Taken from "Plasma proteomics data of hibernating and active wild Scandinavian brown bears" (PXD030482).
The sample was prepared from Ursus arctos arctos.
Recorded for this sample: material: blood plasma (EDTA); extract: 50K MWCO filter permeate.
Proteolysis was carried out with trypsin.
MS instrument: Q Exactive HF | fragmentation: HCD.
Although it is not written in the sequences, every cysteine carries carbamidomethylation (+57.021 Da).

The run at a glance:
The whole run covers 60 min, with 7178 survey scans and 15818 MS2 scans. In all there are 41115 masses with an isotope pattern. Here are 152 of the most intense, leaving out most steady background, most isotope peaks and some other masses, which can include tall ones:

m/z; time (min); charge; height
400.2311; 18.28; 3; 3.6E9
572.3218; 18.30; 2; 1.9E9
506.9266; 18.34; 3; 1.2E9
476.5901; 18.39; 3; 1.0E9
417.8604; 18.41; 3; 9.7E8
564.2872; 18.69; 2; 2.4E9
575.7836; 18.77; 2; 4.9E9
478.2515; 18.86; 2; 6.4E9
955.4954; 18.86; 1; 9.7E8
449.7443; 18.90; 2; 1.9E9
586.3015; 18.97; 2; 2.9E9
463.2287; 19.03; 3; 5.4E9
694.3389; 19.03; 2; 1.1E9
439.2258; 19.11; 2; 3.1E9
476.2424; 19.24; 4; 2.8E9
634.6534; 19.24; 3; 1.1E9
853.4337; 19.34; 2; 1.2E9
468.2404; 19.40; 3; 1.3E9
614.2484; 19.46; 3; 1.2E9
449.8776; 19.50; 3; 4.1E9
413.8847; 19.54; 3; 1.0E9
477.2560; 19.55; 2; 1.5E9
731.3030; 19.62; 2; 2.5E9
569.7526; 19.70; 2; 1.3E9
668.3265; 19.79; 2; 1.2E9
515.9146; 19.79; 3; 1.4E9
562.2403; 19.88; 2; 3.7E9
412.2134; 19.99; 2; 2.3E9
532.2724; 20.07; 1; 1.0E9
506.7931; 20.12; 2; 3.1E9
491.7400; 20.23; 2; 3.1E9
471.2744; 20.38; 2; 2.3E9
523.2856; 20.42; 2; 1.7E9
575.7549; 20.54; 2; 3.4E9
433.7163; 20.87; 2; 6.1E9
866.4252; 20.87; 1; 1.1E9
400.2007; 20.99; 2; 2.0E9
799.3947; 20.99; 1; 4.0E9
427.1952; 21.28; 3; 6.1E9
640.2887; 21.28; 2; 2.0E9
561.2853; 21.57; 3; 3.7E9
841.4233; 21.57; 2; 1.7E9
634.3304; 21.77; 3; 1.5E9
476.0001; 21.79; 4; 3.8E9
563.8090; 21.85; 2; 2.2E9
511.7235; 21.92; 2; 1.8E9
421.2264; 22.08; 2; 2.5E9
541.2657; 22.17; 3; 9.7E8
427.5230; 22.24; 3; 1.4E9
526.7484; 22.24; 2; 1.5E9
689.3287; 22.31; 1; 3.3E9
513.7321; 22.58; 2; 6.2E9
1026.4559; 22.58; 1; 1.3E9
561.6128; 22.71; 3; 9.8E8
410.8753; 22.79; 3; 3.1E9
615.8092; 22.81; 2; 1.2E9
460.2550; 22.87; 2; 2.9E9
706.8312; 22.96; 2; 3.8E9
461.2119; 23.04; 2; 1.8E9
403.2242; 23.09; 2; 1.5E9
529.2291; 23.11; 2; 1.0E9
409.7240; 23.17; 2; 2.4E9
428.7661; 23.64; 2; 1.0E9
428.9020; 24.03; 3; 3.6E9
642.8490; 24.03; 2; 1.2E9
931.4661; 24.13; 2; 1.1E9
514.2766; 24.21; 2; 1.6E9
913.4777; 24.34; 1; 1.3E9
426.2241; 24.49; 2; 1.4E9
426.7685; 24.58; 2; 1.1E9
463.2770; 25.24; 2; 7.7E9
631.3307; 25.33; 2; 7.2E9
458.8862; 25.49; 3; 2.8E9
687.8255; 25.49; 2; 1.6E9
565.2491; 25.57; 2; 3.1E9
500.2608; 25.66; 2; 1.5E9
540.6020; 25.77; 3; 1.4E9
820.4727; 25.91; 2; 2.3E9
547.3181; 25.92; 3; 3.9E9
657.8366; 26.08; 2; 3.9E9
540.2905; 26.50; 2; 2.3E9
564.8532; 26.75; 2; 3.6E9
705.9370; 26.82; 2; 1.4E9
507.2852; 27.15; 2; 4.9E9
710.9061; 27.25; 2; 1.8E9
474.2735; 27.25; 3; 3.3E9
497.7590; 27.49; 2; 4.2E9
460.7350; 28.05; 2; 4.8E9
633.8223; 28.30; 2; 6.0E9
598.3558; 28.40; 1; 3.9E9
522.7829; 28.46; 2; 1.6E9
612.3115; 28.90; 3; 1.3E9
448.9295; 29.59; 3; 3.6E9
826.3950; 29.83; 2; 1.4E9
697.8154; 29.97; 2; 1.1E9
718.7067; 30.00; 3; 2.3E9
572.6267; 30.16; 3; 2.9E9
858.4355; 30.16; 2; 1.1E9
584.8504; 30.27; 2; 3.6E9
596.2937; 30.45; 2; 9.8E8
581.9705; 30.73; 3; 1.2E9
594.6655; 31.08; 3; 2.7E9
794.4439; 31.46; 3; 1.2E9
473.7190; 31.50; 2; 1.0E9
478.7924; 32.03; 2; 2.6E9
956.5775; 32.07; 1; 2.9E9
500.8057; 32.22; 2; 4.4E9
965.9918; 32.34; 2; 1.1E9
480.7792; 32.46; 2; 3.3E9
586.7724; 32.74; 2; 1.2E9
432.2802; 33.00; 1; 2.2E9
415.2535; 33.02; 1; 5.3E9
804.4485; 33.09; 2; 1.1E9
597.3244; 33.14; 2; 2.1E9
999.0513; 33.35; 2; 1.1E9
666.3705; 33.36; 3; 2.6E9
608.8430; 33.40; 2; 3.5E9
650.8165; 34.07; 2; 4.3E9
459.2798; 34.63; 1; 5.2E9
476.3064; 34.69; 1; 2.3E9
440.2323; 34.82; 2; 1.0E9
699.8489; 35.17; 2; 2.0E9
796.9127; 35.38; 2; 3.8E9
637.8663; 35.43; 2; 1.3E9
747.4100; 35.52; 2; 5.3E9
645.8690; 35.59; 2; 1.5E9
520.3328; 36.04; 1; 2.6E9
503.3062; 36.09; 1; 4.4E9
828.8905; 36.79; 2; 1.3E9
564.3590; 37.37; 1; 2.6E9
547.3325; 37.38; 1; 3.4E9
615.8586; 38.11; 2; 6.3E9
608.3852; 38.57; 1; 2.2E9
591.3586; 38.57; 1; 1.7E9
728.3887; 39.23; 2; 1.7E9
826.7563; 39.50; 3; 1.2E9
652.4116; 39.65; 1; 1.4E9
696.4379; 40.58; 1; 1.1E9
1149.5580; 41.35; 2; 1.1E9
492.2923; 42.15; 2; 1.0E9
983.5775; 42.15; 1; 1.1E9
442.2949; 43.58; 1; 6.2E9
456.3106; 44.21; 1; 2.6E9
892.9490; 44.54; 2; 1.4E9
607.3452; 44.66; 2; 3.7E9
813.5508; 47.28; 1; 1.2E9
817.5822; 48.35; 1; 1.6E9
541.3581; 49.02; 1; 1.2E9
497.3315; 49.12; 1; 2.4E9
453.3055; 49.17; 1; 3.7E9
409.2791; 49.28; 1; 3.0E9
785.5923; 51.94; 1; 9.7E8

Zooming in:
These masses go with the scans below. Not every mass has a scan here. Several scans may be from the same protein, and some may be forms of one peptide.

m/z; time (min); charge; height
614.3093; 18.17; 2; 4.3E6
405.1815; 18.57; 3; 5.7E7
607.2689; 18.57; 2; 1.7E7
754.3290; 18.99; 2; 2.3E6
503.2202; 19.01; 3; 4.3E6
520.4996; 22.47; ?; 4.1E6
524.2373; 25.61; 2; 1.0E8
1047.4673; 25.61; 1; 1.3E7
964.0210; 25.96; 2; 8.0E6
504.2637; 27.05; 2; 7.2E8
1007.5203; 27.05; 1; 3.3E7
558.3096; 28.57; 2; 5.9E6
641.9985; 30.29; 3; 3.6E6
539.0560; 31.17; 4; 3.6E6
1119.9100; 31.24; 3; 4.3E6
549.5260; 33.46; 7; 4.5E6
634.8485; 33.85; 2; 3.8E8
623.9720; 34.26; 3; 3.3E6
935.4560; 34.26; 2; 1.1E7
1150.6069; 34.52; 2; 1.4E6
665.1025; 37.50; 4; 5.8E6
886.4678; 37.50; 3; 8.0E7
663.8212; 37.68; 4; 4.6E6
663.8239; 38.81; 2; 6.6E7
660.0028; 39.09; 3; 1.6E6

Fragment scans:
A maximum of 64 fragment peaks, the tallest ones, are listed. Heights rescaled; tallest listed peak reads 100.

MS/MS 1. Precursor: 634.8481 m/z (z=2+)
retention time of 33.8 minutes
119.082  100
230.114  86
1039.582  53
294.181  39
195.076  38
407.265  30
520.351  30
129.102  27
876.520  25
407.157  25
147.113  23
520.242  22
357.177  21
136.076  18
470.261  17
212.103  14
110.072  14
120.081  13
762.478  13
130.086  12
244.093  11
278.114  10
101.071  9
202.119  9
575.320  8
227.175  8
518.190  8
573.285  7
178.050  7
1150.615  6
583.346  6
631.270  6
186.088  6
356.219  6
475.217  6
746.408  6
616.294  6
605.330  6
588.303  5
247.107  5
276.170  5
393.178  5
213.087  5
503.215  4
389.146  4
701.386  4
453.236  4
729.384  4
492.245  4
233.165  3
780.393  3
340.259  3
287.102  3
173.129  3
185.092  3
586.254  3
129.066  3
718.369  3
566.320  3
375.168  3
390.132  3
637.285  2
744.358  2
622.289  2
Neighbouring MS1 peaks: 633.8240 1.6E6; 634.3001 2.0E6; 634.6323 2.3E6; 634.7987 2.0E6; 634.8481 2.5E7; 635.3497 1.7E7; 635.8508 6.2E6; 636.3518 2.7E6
Fragment matches: 147.113 [y1+]; 294.181 [y2+]; 407.265 [y3+]; 520.351 [y4+]; 762.478 [y6+]; 876.520 [y7+]; 1039.582 [y8+]; 230.114 [b2+]; 393.178 [b3+]; 129.102 [y1-H2O+]; 130.086 [y1-NH3+]; 276.170 [y2-H2O+]; 1150.615 [y9-NH3+]; 575.320 [y9-H2O++]; 212.103 [b2-H2O+]; 213.087 [b2-NH3+]; 375.168 [b3-H2O+]; 202.119 [a2+]; 227.175 [IL internal]; 244.093 [NE internal]; 278.114 [YN internal]; 340.259 [ILL internal]; 356.219 [EIL internal]; 357.177 [NEI internal]; 389.146 [YNE-H2O internal]; 407.157 [YNE internal]; 470.261 [NEIL internal]; 520.242 [YNEI internal]; 101.071 [imm Q]; 120.081 [imm F]; 136.076 [imm Y]
Suggested sequence: TQYNEILLFK (prob. 99%)
From: Pentraxin family member (CRP, A0A452R8V7, Ursus americanus)

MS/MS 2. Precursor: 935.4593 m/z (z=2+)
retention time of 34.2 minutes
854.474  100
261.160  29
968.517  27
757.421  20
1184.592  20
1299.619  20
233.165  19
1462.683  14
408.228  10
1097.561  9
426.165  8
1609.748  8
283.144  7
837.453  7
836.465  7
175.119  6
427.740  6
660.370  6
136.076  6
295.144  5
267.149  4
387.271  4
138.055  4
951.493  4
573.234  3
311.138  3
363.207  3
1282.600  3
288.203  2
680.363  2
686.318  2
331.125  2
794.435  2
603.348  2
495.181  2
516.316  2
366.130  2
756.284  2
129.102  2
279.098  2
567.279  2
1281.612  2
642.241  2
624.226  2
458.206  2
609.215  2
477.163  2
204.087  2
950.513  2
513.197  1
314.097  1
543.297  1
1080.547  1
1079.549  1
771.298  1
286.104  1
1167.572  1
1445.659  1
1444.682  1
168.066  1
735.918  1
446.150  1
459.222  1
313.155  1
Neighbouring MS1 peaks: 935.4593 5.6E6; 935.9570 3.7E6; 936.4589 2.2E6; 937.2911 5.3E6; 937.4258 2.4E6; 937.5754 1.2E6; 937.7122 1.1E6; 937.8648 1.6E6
Fragment matches: 175.119 [y1+]; 288.203 [y2+]; 387.271 [y3+]; 516.316 [y4+]; 603.348 [y5+]; 660.370 [y6+]; 757.421 [y7+]; 854.474 [y8+]; 427.740 [y8++]; 968.517 [y9+]; 1097.561 [y10+]; 1184.592 [y11+]; 1299.619 [y12+]; 1462.683 [y13+]; 1609.748 [y14+]; 261.160 [b2+]; 408.228 [b3+]; 686.318 [b5+]; 836.465 [y8-H2O+]; 837.453 [y8-NH3+]; 950.513 [y9-H2O+]; 951.493 [y9-NH3+]; 1079.549 [y10-H2O+]; 1167.572 [y11-NH3+]; 1281.612 [y12-H2O+]; 1282.600 [y12-NH3+]; 1444.682 [y13-H2O+]; 1445.659 [y13-NH3+]; 233.165 [a2+]; 267.149 [FF-CO internal]; 279.098 [YD internal]; 283.144 [FY-CO internal]; 295.144 [FF internal]; 311.138 [FY internal]; 331.125 [SEN internal]; 366.130 [YDS internal]; 426.165 [FYD internal]; 446.150 [DSEN internal]; 458.206 [FFY internal]; 513.197 [FYDS internal]; 567.279 [PPGSEV internal]; 573.234 [FFYD internal]; 136.076 [imm Y]; 1080.547 [y10-H2O+ isotope]
Suggested sequence: IFFYDSENPPGSEVIR (prob. 99%)
From: Paraoxonase (PON1, A0A452QQ23, Ursus americanus)

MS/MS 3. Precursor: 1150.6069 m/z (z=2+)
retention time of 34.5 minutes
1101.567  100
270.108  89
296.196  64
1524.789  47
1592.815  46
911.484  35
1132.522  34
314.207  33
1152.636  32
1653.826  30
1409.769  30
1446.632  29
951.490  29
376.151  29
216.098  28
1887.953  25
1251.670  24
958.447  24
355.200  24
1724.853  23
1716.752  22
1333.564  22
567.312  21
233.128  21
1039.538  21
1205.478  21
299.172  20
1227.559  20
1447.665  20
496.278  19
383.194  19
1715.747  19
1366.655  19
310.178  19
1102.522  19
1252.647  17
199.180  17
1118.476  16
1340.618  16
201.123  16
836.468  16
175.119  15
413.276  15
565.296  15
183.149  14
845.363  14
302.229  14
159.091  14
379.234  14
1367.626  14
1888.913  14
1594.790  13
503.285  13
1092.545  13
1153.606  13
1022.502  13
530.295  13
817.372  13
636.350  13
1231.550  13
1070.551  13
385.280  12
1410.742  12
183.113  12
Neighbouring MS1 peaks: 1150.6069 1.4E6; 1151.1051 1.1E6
Fragment matches: 310.178 [y2+]; 496.278 [y4+]; 567.312 [y5+]; 911.484 [y9+]; 1039.538 [y10+]; 1152.636 [y11+]; 1251.670 [y12+]; 1409.769 [y14+]; 1524.789 [y15+]; 1653.826 [y16+]; 1724.853 [y17+]; 1887.953 [y18+]; 201.123 [b2+]; 314.207 [b3+]; 413.276 [b4+]; 1022.502 [y10-NH3+]; 1092.545 [y21-NH3++]; 183.113 [b2-H2O+]; 296.196 [b3-H2O+]; 385.280 [a4+]; 299.172 [LQG internal]
Suggested sequence: VTLVYAEN[Deamidated]GTVLQGSTVASVYK (prob. 90%)
From: Paraoxonase (PON1, A0A452QQ23, Ursus americanus)

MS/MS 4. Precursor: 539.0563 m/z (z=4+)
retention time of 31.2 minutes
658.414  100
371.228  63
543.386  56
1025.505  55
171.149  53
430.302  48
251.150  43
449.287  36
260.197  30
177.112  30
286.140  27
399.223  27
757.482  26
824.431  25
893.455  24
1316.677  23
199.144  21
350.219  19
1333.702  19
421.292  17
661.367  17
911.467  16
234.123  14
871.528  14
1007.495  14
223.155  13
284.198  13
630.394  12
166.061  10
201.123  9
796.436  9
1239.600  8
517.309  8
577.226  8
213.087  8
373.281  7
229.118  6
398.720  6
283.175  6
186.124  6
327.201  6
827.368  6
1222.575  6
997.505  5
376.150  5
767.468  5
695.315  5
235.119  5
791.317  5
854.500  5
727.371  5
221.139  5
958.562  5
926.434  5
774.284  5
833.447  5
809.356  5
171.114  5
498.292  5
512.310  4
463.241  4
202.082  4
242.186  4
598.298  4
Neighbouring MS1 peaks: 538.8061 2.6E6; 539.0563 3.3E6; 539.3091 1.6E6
Fragment matches: 260.197 [y2+]; 373.281 [y3+]; 201.123 [b2+]; 371.228 [b4+]; 242.186 [y2-H2O+]
Suggested sequence: TVLGEYNLFSRKIEEILK as its M+1 isotope (prob. 25%)
From: Transcription activation suppressor (TASOR, A0A452SQK0, Ursus americanus), if the peptide is right

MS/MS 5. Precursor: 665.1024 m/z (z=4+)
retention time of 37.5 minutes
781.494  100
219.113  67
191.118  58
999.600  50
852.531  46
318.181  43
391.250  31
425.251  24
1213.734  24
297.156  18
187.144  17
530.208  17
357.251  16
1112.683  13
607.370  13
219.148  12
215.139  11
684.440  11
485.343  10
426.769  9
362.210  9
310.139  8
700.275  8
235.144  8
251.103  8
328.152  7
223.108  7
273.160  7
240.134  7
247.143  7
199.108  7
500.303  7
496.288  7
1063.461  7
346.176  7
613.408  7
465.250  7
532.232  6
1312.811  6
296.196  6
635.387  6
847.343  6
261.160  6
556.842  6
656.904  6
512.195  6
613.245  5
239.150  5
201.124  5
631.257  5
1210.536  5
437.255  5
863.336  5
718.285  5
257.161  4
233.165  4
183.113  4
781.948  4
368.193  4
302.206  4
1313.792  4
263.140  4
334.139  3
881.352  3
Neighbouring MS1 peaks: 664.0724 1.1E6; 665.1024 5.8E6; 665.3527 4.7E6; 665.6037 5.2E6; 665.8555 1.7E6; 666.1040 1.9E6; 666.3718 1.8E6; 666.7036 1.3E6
Fragment matches: 357.251 [y3+]; 485.343 [y4+]; 613.408 [y5+]; 684.440 [y6+]; 781.494 [y7+]; 391.250 [y7++]; 852.531 [y8+]; 426.769 [y8++]; 999.600 [y9+]; 500.303 [y9++]; 1112.683 [y10+]; 556.842 [y10++]; 1213.734 [y11+]; 607.370 [y11++]; 1312.811 [y12+]; 656.904 [y12++]; 781.948 [y14++]; 219.113 [b2+]; 318.181 [b3+]; 465.250 [b4+]; 191.118 [a2+]; 437.255 [a4+]; 183.113 [VT-H2O internal]; 187.144 [TL-CO internal]; 199.108 [PT internal]; 201.124 [VT internal]; 215.139 [TL internal]; 219.148 [FV-CO internal]; 223.108 [SY-CO internal]; 233.165 [LF-CO internal]; 235.144 [YV-CO internal]; 240.134 [APA internal]; 247.143 [FV internal]; 251.103 [SY internal]; 257.161 [QK internal]; 261.160 [LF internal]; 263.140 [YV internal]; 297.156 [PAQ internal]; 310.139 [PTE-H2O internal]; 328.152 [PTE internal]; 346.176 [FPT internal]; 362.210 [TLF internal]; 368.193 [APAQ internal]; 425.251 [PAQK internal]; 530.208 [PTESD internal]; 631.257 [PTESDT internal]; 635.387 [PAQKPL internal]
Suggested sequence: AFVFPTESDTSYVTLFAPAQKPLK (prob. 99%)
From: Pentraxin family member (CRP, A0A452R8V7, Ursus americanus)

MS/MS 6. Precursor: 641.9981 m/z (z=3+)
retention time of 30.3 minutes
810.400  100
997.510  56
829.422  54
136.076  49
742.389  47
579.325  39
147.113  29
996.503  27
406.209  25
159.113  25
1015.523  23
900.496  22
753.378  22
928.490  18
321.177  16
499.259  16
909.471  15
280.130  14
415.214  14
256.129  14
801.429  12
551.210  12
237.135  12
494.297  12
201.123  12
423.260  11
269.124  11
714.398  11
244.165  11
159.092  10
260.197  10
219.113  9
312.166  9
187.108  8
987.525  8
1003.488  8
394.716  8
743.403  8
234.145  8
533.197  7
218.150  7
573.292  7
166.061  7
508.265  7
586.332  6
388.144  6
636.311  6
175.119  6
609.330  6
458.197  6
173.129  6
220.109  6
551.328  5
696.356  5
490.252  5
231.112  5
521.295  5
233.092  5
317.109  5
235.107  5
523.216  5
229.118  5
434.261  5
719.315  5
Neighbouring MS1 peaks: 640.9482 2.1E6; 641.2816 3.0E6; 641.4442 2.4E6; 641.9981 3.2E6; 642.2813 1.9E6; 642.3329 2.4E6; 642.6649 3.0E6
Fragment matches: 147.113 [y1+]; 260.197 [y2+]; 423.260 [y3+]; 494.297 [y4+]; 609.330 [y5+]; 696.356 [y6+]; 753.378 [y7+]; 810.400 [y8+]; 909.471 [y9+]; 996.503 [y10+]; 312.166 [b2+]; 579.325 [b5+]; 742.389 [b6+]; 829.422 [b7+]; 415.214 [b7++]; 928.490 [b8+]; 1015.523 [b9+]; 508.265 [b9++]; 406.209 [b7-H2O++]; 997.510 [b9-H2O+]; 499.259 [b9-H2O++]; 551.328 [a5+]; 714.398 [a6+]; 801.429 [a7+]; 900.496 [a8+]; 987.525 [a9+]; 159.113 [SV-CO internal]; 187.108 [SV internal]; 235.107 [AY internal]; 317.109 [GGSD internal]; 136.076 [imm Y]
Suggested sequence: [Delta:H(2)C(2)]-ERPGLYSVSVGGSDAYIK (prob. 80%)
From: Pentraxin family member (CRP, A0A452R8V7, Ursus americanus), if the peptide is right

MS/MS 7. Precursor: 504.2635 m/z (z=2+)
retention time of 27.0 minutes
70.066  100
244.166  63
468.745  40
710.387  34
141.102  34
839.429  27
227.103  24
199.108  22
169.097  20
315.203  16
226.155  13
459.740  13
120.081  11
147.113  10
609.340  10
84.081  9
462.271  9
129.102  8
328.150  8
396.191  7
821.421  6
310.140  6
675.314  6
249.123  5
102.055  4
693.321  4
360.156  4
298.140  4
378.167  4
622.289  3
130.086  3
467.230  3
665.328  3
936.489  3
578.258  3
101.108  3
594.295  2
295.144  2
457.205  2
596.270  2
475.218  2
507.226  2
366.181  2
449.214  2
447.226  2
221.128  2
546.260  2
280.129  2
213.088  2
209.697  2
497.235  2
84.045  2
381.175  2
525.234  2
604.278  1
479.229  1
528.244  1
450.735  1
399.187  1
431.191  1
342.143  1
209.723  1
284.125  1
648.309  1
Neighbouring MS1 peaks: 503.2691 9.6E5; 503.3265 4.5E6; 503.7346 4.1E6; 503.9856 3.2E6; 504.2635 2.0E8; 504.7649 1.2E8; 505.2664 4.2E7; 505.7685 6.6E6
Fragment matches: 147.113 [y1+]; 244.166 [y2+]; 315.203 [y3+]; 462.271 [y4+]; 609.340 [y5+]; 710.387 [y6+]; 839.429 [y7+]; 936.489 [y8+]; 468.745 [y8++]; 169.097 [b2+]; 298.140 [b3+]; 399.187 [b4+]; 546.260 [b5+]; 693.321 [b6+]; 129.102 [y1-H2O+]; 130.086 [y1-NH3+]; 226.155 [y2-H2O+]; 821.421 [y7-H2O+]; 459.740 [y8-H2O++]; 280.129 [b3-H2O+]; 381.175 [b4-H2O+]; 528.244 [b5-H2O+]; 675.314 [b6-H2O+]; 141.102 [a2+]; 665.328 [a6+]; 199.108 [PE-CO internal]; 221.128 [TF-CO internal]; 227.103 [PE internal]; 249.123 [TF internal]; 295.144 [FF internal]; 310.140 [PET-H2O internal]; 328.150 [PET internal]; 360.156 [ETF-H2O internal]; 366.181 [FFA internal]; 378.167 [ETF internal]; 396.191 [TFF internal]; 467.230 [TFFA internal]; 475.218 [PETF internal]; 525.234 [ETFF internal]; 622.289 [PETFF internal]; 70.066 [imm P]; 84.045 [imm E-H2O]; 84.081 [imm K-NH3]; 101.108 [imm K]; 102.055 [imm E]; 120.081 [imm F]
Suggested sequence: APETFFAPK (prob. 99%)
From: Pentraxin family member (CRP, A0A452R8V7, Ursus americanus)

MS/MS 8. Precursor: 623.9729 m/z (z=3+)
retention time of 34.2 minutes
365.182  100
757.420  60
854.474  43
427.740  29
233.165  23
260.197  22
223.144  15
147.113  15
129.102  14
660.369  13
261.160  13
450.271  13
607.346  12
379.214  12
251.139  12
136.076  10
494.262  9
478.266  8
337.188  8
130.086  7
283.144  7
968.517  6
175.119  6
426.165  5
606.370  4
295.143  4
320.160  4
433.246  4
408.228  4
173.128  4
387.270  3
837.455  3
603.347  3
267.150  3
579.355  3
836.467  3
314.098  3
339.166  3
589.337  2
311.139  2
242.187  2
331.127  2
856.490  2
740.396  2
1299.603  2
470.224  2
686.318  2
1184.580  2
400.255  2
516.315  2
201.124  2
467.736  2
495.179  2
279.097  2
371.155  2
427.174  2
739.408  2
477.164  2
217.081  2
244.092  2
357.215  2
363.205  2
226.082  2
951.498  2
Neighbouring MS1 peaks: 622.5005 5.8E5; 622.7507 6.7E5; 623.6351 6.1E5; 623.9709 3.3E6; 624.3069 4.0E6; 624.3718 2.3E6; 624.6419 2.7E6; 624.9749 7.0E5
The same neutral mass as scan 2, in a different charge state and at about the same time. Recurring here: scan 2's y4+, y5+, y6+, y7+, y8+, y8++, y9+ and y11+.
Fragment matches: 175.119 [y1+]; 387.270 [y3+]; 516.315 [y4+]; 603.347 [y5+]; 660.369 [y6+]; 757.420 [y7+]; 379.214 [y7++]; 854.474 [y8+]; 427.740 [y8++]; 968.517 [y9+]; 1184.580 [y11+]; 261.160 [b2+]; 408.228 [b3+]; 686.318 [b5+]; 739.408 [y7-H2O+]; 740.396 [y7-NH3+]; 836.467 [y8-H2O+]; 837.455 [y8-NH3+]; 951.498 [y9-NH3+]; 233.165 [a2+]; 217.081 [SE internal]; 226.082 [EN-H2O internal]; 244.092 [EN internal]; 267.150 [FF-CO internal]; 279.097 [YD internal]; 283.144 [FY-CO internal]; 295.143 [FF internal]; 311.139 [FY internal]; 331.127 [SEN internal]; 339.166 [PPGS internal]; 371.155 [PGSE internal]; 426.165 [FYD internal]; 470.224 [PGSEV internal]; 136.076 [imm Y]
Suggested sequence: IFFYDSENPPGSEVIR (prob. 99%)
From: Paraoxonase (PON1, A0A452QQ23, Ursus americanus)

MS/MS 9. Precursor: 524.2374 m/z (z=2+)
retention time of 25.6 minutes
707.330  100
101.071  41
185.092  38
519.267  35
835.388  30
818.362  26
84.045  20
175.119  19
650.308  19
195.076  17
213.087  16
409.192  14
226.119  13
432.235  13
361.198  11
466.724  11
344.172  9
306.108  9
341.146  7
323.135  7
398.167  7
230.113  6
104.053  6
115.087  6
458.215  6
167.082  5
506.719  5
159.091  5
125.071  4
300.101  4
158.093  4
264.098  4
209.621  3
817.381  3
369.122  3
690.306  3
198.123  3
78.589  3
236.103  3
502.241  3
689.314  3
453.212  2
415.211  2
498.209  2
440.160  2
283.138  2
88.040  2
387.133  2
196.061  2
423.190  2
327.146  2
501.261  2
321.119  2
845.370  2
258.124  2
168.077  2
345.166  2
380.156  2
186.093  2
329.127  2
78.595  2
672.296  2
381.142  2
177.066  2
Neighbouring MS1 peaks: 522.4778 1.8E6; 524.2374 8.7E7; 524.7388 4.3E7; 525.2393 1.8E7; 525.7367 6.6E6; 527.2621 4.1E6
Fragment matches: 175.119 [y1+]; 361.198 [y2+]; 432.235 [y3+]; 519.267 [y4+]; 650.308 [y5+]; 707.330 [y6+]; 835.388 [y7+]; 466.724 [y8++]; 213.087 [b2+]; 341.146 [b3+]; 398.167 [b4+]; 158.093 [y1-NH3+]; 344.172 [y2-NH3+]; 415.211 [y3-NH3+]; 501.261 [y4-H2O+]; 502.241 [y4-NH3+]; 689.314 [y6-H2O+]; 690.306 [y6-NH3+]; 345.166 [y6-H2O++]; 817.381 [y7-H2O+]; 818.362 [y7-NH3+]; 409.192 [y7-H2O++]; 458.215 [y8-NH3++]; 195.076 [b2-H2O+]; 323.135 [b3-H2O+]; 380.156 [b4-H2O+]; 381.142 [b4-NH3+]; 88.040 [a1+]; 185.092 [a2+]; 198.123 [PQ-CO internal]; 226.119 [PQ internal]; 258.124 [AW internal]; 283.138 [PQG internal]; 84.045 [imm Q-NH3]; 101.071 [imm Q]; 104.053 [imm M]; 159.091 [imm W]
Suggested sequence: DPQGMSAWR (prob. 99%)
From: Glycosyl hydrolases family 22 (GH22) domain-containing protein (LOC123794798, A0A452SSC5, Ursus americanus)

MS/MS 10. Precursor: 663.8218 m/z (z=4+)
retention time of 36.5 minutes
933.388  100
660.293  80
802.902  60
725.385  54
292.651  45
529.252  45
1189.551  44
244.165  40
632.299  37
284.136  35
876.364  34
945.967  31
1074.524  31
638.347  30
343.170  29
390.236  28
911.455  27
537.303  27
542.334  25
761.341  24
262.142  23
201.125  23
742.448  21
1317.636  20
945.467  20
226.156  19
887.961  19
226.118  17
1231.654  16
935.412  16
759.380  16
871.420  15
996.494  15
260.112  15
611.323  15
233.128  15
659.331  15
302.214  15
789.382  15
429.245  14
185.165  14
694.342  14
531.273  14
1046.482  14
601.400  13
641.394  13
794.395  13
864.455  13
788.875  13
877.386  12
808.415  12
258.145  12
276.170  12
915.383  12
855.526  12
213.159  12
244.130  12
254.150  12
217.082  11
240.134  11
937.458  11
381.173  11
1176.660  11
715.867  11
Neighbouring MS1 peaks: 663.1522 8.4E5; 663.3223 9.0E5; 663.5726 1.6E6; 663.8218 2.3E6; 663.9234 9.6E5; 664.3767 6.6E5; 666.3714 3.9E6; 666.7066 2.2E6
Fragment matches: nothing assigned
Suggested sequence: no peptide assigned

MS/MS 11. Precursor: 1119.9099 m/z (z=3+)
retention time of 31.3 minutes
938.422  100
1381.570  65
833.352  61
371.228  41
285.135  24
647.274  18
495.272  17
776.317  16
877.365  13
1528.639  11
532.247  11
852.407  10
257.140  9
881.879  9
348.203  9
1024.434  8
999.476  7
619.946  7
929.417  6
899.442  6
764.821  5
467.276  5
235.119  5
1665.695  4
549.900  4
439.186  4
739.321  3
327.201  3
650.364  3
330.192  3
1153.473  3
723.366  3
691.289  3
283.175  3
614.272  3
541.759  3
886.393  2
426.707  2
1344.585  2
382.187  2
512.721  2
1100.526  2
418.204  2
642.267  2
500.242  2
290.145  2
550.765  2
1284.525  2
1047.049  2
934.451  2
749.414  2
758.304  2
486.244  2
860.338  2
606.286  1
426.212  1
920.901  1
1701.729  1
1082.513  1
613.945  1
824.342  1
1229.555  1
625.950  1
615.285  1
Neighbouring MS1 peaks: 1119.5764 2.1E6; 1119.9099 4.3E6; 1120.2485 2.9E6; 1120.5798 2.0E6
Fragment matches: nothing assigned
Suggested sequence: no confident match

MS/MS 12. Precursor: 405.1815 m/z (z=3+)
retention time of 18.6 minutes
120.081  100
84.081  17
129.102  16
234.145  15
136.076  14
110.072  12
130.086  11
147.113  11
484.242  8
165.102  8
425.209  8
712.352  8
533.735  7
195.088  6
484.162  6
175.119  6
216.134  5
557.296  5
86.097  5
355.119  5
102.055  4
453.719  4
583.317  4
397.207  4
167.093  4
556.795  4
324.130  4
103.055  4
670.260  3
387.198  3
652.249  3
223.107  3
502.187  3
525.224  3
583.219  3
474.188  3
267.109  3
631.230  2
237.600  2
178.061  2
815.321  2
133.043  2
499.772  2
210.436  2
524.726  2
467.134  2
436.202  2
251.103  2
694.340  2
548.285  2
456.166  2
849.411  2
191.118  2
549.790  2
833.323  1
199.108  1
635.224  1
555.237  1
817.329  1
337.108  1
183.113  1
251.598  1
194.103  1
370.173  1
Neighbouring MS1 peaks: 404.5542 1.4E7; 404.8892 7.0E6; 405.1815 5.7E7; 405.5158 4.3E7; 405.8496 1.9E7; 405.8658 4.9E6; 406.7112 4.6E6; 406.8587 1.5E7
Fragment matches: 147.113 [y1+]; 234.145 [y2+]; 397.207 [y3+]; 199.108 [y3++]; 484.242 [y4+]; 712.352 [y6+]; 849.411 [y7+]; 425.209 [y7++]; 453.719 [y8++]; 533.735 [y9++]; 502.187 [b4+]; 251.598 [b4++]; 631.230 [b5+]; 817.329 [b7+]; 129.102 [y1-H2O+]; 130.086 [y1-NH3+]; 216.134 [y2-H2O+]; 694.340 [y6-H2O+]; 524.726 [y9-H2O++]; 525.224 [y9-NH3++]; 474.188 [a4+]; 167.093 [GH-CO internal]; 195.088 [GH internal]; 223.107 [SY-CO internal]; 251.103 [SY internal]; 267.109 [HE internal]; 324.130 [GHE internal]; 355.119 [CGH internal]; 484.162 [CGHE internal]; 84.081 [imm K-NH3]; 102.055 [imm E]; 110.072 [imm H]; 120.081 [imm F]; 133.043 [imm C(cam)]; 136.076 [imm Y]
Suggested sequence: FCGHEVSYSK (prob. 99%)
From: Vitamin K-dependent protein C (PROC, A0A452R9Y6, Ursus americanus)

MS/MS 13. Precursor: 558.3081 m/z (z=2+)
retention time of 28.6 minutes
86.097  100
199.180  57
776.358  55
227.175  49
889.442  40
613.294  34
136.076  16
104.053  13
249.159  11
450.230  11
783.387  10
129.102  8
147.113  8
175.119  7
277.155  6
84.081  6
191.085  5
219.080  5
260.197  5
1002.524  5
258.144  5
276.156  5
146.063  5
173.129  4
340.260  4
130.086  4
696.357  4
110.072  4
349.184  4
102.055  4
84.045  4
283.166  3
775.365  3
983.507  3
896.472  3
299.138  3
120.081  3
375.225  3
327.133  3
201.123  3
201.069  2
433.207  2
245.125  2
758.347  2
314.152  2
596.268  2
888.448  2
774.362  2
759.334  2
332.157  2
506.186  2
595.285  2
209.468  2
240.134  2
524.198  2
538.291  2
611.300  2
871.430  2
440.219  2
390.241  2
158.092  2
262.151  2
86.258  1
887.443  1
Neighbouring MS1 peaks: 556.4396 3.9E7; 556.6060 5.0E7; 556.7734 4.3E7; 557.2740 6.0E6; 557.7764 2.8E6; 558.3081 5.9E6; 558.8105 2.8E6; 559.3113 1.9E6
Fragment matches: 175.119 [y1+]; 262.151 [y2+]; 349.184 [y3+]; 450.230 [y4+]; 613.294 [y5+]; 776.358 [y6+]; 889.442 [y7+]; 1002.524 [y8+]; 227.175 [b2+]; 340.260 [b3+]; 158.092 [y1-NH3+]; 245.125 [y2-NH3+]; 332.157 [y3-NH3+]; 433.207 [y4-NH3+]; 595.285 [y5-H2O+]; 596.268 [y5-NH3+]; 758.347 [y6-H2O+]; 759.334 [y6-NH3+]; 871.430 [y7-H2O+]; 199.180 [a2+]; 249.159 [IY-CO internal]; 277.155 [IY internal]; 299.138 [YY-CO internal]; 327.133 [YY internal]; 390.241 [LIY internal]; 440.219 [IYY internal]; 86.097 [imm L/I]; 136.076 [imm Y]
Suggested sequence: LLIYYTSSR (prob. 75%)

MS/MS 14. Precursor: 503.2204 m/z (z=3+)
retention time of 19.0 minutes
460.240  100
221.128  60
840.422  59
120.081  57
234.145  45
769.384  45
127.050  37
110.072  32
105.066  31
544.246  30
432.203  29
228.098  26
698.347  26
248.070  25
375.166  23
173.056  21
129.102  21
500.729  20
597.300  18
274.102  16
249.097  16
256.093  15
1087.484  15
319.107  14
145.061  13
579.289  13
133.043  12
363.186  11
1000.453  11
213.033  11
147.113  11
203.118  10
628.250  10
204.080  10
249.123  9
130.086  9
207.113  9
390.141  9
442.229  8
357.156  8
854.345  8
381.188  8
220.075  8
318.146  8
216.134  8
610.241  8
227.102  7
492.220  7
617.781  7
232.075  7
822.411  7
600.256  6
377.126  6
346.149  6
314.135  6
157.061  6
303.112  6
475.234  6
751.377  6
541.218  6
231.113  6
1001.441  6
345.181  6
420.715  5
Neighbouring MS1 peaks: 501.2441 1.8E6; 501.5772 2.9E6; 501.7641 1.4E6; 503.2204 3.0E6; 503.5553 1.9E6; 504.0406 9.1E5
Fragment matches: 147.113 [y1+]; 234.145 [y2+]; 363.186 [y3+]; 460.240 [y4+]; 597.300 [y5+]; 698.347 [y6+]; 769.384 [y7+]; 840.422 [y8+]; 420.715 [y8++]; 1000.453 [y9+]; 500.729 [y9++]; 1087.484 [y10+]; 544.246 [y10++]; 617.781 [y11++]; 173.056 [b2+]; 274.102 [b3+]; 129.102 [y1-H2O+]; 130.086 [y1-NH3+]; 216.134 [y2-H2O+]; 345.181 [y3-H2O+]; 442.229 [y4-H2O+]; 579.289 [y5-H2O+]; 751.377 [y7-H2O+]; 822.411 [y8-H2O+]; 492.220 [y9-NH3++]; 256.093 [b3-H2O+]; 145.061 [a2+]; 204.080 [CA-CO internal]; 220.075 [SC-CO internal]; 221.128 [TF-CO internal]; 227.102 [PE internal]; 231.113 [TF-H2O internal]; 232.075 [CA internal]; 248.070 [SC internal]; 249.123 [TF internal]; 303.112 [CAA internal]; 314.135 [PES internal]; 319.107 [SCA internal]; 381.188 [AATH internal]; 110.072 [imm H]; 120.081 [imm F]; 133.043 [imm C(cam)]
Suggested sequence: GDTFSCAATHPESK (prob. 99%)
From: Ig-like domain-containing protein (A0A452QNL4, Ursus americanus)

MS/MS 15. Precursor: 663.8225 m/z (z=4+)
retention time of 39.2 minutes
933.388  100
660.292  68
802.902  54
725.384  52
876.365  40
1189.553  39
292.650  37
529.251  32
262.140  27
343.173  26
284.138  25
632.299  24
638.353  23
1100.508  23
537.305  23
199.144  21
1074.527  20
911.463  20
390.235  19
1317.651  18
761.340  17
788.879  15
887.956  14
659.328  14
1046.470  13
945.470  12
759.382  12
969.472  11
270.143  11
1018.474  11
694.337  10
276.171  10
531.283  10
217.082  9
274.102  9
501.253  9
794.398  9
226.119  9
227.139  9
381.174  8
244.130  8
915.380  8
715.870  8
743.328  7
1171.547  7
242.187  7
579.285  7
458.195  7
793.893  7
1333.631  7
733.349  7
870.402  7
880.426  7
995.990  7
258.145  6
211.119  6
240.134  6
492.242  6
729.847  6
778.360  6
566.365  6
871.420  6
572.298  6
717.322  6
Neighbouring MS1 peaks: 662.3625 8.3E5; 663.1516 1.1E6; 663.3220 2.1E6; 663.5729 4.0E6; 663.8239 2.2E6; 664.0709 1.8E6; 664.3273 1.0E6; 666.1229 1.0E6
Fragment matches: 1317.651 [y13+]; 659.328 [y13++]; 794.398 [y16++]; 759.382 [y22+++]; 778.360 [b6+]; 1074.527 [b21++]; 258.145 [y2-H2O+]; 244.130 [y4-NH3++]
Suggested sequence: VEFLECSAKGGRGDAGSANIQDLEK as its M+1 isotope (prob. 35%)
From: Serotransferrin (LOC103679015, A0A8M1GDF9, Ursus maritimus), if the peptide is right

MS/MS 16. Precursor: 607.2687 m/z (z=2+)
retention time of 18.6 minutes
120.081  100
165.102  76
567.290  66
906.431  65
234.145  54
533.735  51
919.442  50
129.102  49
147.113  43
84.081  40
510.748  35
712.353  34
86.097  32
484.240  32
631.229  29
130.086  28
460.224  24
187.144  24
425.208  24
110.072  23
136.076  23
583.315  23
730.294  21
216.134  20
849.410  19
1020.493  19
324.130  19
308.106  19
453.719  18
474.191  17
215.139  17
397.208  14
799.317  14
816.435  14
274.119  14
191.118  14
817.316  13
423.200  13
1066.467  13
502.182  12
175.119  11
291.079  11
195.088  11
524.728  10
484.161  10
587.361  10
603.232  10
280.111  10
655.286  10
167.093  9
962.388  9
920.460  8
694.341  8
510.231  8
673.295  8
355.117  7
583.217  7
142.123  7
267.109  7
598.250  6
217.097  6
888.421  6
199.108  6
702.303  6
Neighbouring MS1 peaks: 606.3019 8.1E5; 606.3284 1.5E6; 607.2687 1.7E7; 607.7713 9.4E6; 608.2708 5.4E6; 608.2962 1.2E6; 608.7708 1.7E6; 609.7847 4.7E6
Same neutral mass as scan 12, at another charge and at about the same time. The peaks in common include scan 12's y2+, y3+, y4+, y6+, y7+, y7++, y8++ and y9++.
Fragment matches: 147.113 [y1+]; 234.145 [y2+]; 397.208 [y3+]; 484.240 [y4+]; 712.353 [y6+]; 849.410 [y7+]; 425.208 [y7++]; 906.431 [y8+]; 453.719 [y8++]; 1066.467 [y9+]; 533.735 [y9++]; 308.106 [b2+]; 502.182 [b4+]; 631.229 [b5+]; 730.294 [b6+]; 129.102 [y1-H2O+]; 130.086 [y1-NH3+]; 216.134 [y2-H2O+]; 694.341 [y6-H2O+]; 888.421 [y8-H2O+]; 524.728 [y9-H2O++]; 799.317 [b7-H2O+]; 962.388 [b8-H2O+]; 280.111 [a2+]; 474.191 [a4+]; 603.232 [a5+]; 702.303 [a6+]; 167.093 [GH-CO internal]; 195.088 [GH internal]; 267.109 [HE internal]; 324.130 [GHE internal]; 355.117 [CGH internal]; 423.200 [GHEV internal]; 484.161 [CGHE internal]; 84.081 [imm K-NH3]; 110.072 [imm H]; 120.081 [imm F]; 136.076 [imm Y]
Suggested sequence: FCGHEVSYSK (prob. 99%)
From: Vitamin K-dependent protein C (PROC, A0A452R9Y6, Ursus americanus)

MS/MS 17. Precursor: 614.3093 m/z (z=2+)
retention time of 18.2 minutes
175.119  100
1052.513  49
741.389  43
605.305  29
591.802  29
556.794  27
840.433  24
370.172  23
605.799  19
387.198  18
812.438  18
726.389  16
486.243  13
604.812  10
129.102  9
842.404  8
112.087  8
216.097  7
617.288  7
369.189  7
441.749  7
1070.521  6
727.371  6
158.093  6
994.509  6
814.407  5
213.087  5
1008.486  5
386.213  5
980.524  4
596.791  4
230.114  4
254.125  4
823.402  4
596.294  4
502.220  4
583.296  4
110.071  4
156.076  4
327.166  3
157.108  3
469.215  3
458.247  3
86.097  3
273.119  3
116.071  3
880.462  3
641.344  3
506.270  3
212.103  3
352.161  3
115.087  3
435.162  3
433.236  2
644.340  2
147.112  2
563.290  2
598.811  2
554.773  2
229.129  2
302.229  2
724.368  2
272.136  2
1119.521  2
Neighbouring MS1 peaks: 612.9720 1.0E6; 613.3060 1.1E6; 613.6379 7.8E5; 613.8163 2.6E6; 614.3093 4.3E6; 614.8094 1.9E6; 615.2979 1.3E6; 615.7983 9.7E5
Fragment matches: 175.119 [y1+]; 386.213 [y3+]; 726.389 [y7+]; 441.749 [y8++]; 506.270 [y9++]; 556.794 [y10++]; 842.404 [b8+]; 157.108 [y1-H2O+]; 158.093 [y1-NH3+]; 272.136 [y2-NH3+]; 369.189 [y3-NH3+]; 433.236 [y8-NH3++]; 994.509 [y9-NH3+]; 814.407 [a8+]; 605.305 [parent-H2O++]; 605.799 [parent-NH3++]; 387.198 [TER internal]; 112.087 [imm R-NH3]
Suggested sequence: DTERPSGVPNR (prob. 75%)

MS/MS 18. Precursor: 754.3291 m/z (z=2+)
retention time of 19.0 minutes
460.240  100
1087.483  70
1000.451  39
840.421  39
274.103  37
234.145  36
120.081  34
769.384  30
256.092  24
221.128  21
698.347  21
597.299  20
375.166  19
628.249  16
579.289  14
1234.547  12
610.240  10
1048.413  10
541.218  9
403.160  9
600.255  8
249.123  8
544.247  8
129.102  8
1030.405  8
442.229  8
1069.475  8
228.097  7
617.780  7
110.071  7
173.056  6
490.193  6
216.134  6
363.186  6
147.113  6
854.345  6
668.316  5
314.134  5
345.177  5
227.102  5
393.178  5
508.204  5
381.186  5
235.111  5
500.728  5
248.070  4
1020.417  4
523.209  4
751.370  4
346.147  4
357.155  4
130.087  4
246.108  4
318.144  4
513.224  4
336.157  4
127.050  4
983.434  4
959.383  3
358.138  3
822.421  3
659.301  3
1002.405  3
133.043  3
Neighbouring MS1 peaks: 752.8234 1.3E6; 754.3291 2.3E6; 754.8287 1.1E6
Same neutral mass as scan 14, in a different charge state and at about the same time. Recurring here: that scan's y6+, y7+, y8+, y9+, y9++, y10+, y10++ and y11++.
Fragment matches: 147.113 [y1+]; 234.145 [y2+]; 363.186 [y3+]; 460.240 [y4+]; 597.299 [y5+]; 698.347 [y6+]; 769.384 [y7+]; 840.421 [y8+]; 1000.451 [y9+]; 500.728 [y9++]; 1087.483 [y10+]; 544.247 [y10++]; 1234.547 [y11+]; 617.780 [y11++]; 173.056 [b2+]; 274.103 [b3+]; 508.204 [b5+]; 1048.413 [b10+]; 129.102 [y1-H2O+]; 130.087 [y1-NH3+]; 216.134 [y2-H2O+]; 345.177 [y3-H2O+]; 442.229 [y4-H2O+]; 579.289 [y5-H2O+]; 751.370 [y7-H2O+]; 1069.475 [y10-H2O+]; 659.301 [y12-H2O++]; 256.092 [b3-H2O+]; 403.160 [b4-H2O+]; 490.193 [b5-H2O+]; 1030.405 [b10-H2O+]; 246.108 [a3+]; 1020.417 [a10+]; 221.128 [TF-CO internal]; 227.102 [PE internal]; 248.070 [SC internal]; 249.123 [TF internal]; 314.134 [PES internal]; 318.144 [TFS-H2O internal]; 336.157 [TFS internal]; 381.186 [AATH internal]; 110.071 [imm H]; 120.081 [imm F]; 133.043 [imm C(cam)]
Suggested sequence: GDTFSCAATHPESK (prob. 99%)
From: Ig-like domain-containing protein (A0A452QNL4, Ursus americanus)

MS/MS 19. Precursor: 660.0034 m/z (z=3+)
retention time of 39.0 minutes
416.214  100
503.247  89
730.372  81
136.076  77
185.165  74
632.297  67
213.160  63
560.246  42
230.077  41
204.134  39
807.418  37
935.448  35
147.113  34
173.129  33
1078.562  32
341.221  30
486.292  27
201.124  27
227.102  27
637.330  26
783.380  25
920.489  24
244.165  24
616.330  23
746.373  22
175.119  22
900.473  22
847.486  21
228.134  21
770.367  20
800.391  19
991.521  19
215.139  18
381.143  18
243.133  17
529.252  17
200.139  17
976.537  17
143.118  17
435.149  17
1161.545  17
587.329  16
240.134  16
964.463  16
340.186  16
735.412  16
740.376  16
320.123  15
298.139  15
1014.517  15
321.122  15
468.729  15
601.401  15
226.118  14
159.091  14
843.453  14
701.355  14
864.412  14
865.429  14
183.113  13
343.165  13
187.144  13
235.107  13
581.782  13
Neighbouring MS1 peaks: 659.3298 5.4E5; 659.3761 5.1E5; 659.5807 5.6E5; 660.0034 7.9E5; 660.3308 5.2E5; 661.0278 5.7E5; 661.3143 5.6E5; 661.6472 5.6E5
Fragment matches: 147.113 [y1+]; 204.134 [y2+]; 416.214 [y4+]; 503.247 [y5+]; 616.330 [y6+]; 730.372 [y7+]; 843.453 [y8+]; 900.473 [y9+]; 1014.517 [y10+]; 213.160 [b2+]; 746.373 [b7+]; 185.165 [a2+]; 320.123 [DGF internal]; 341.221 [INI internal]; 435.149 [DGFD internal]
Suggested sequence: VLVDGFDFANGINISPDGK (prob. 99%)
From: Paraoxonase (PON1, A0A452QQ23, Ursus americanus)

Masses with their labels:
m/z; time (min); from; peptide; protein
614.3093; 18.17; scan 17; DTERPSGVPNR (uncertain); -
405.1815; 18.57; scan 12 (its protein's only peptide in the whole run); FCGHEVSYSK; PROC (rests on one peptide)
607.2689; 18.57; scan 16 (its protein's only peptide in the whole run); FCGHEVSYSK; PROC (rests on one peptide)
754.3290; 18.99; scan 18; GDTFSCAATHPESK; Ig-like domain-containing protein (A0A452QNL4)
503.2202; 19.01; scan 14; GDTFSCAATHPESK; Ig-like domain-containing protein (A0A452QNL4)
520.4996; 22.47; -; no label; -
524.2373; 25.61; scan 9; DPQGMSAWR; Glycosyl hydrolases family 22 (GH22) domain-containing protein (A0A452SSC5)
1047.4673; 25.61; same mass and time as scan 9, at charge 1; DPQGMSAWR; Glycosyl hydrolases family 22 (GH22) domain-containing protein (A0A452SSC5)
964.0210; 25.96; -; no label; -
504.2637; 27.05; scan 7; APETFFAPK; CRP
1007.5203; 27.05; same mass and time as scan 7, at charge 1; APETFFAPK; CRP
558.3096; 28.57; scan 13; LLIYYTSSR (uncertain); -
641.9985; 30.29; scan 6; [Delta:H(2)C(2)]-ERPGLYSVSVGGSDAYIK (uncertain); CRP, if the peptide is right
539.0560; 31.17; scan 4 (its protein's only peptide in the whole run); TVLGEYNLFSRKIEEILK as its M+1 isotope (only a guess); TASOR, if the peptide is right (rests on one peptide)
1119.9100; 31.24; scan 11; no label; -
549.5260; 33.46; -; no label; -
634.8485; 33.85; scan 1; TQYNEILLFK; CRP
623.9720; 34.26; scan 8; IFFYDSENPPGSEVIR; PON1
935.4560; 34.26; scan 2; IFFYDSENPPGSEVIR; PON1
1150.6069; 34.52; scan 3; VTLVYAEN[Deamidated]GTVLQGSTVASVYK; PON1
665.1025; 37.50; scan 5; AFVFPTESDTSYVTLFAPAQKPLK; CRP
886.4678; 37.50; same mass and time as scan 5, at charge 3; AFVFPTESDTSYVTLFAPAQKPLK; CRP
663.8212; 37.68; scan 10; no label; -
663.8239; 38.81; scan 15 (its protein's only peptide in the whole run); VEFLECSAKGGRGDAGSANIQDLEK as its M+1 isotope (only a guess); Serotransferrin (A0A8M1GDF9), if the peptide is right (rests on one peptide)
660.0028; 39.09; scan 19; VLVDGFDFANGINISPDGK; PON1

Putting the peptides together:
- Scans 1, 5 and 7: 3 peptides of Pentraxin family member (CRP, A0A452R8V7, Ursus americanus). These scans cover residues 27-50, 75-84 and 103-111 of its 223 residues. Scan 6 may belong here too.
- Scans 2, 3, 8 and 19: 3 peptides of Paraoxonase (PON1, A0A452QQ23, Ursus americanus). These scans cover residues 215-233, 291-306 and 317-338 of its 355 residues.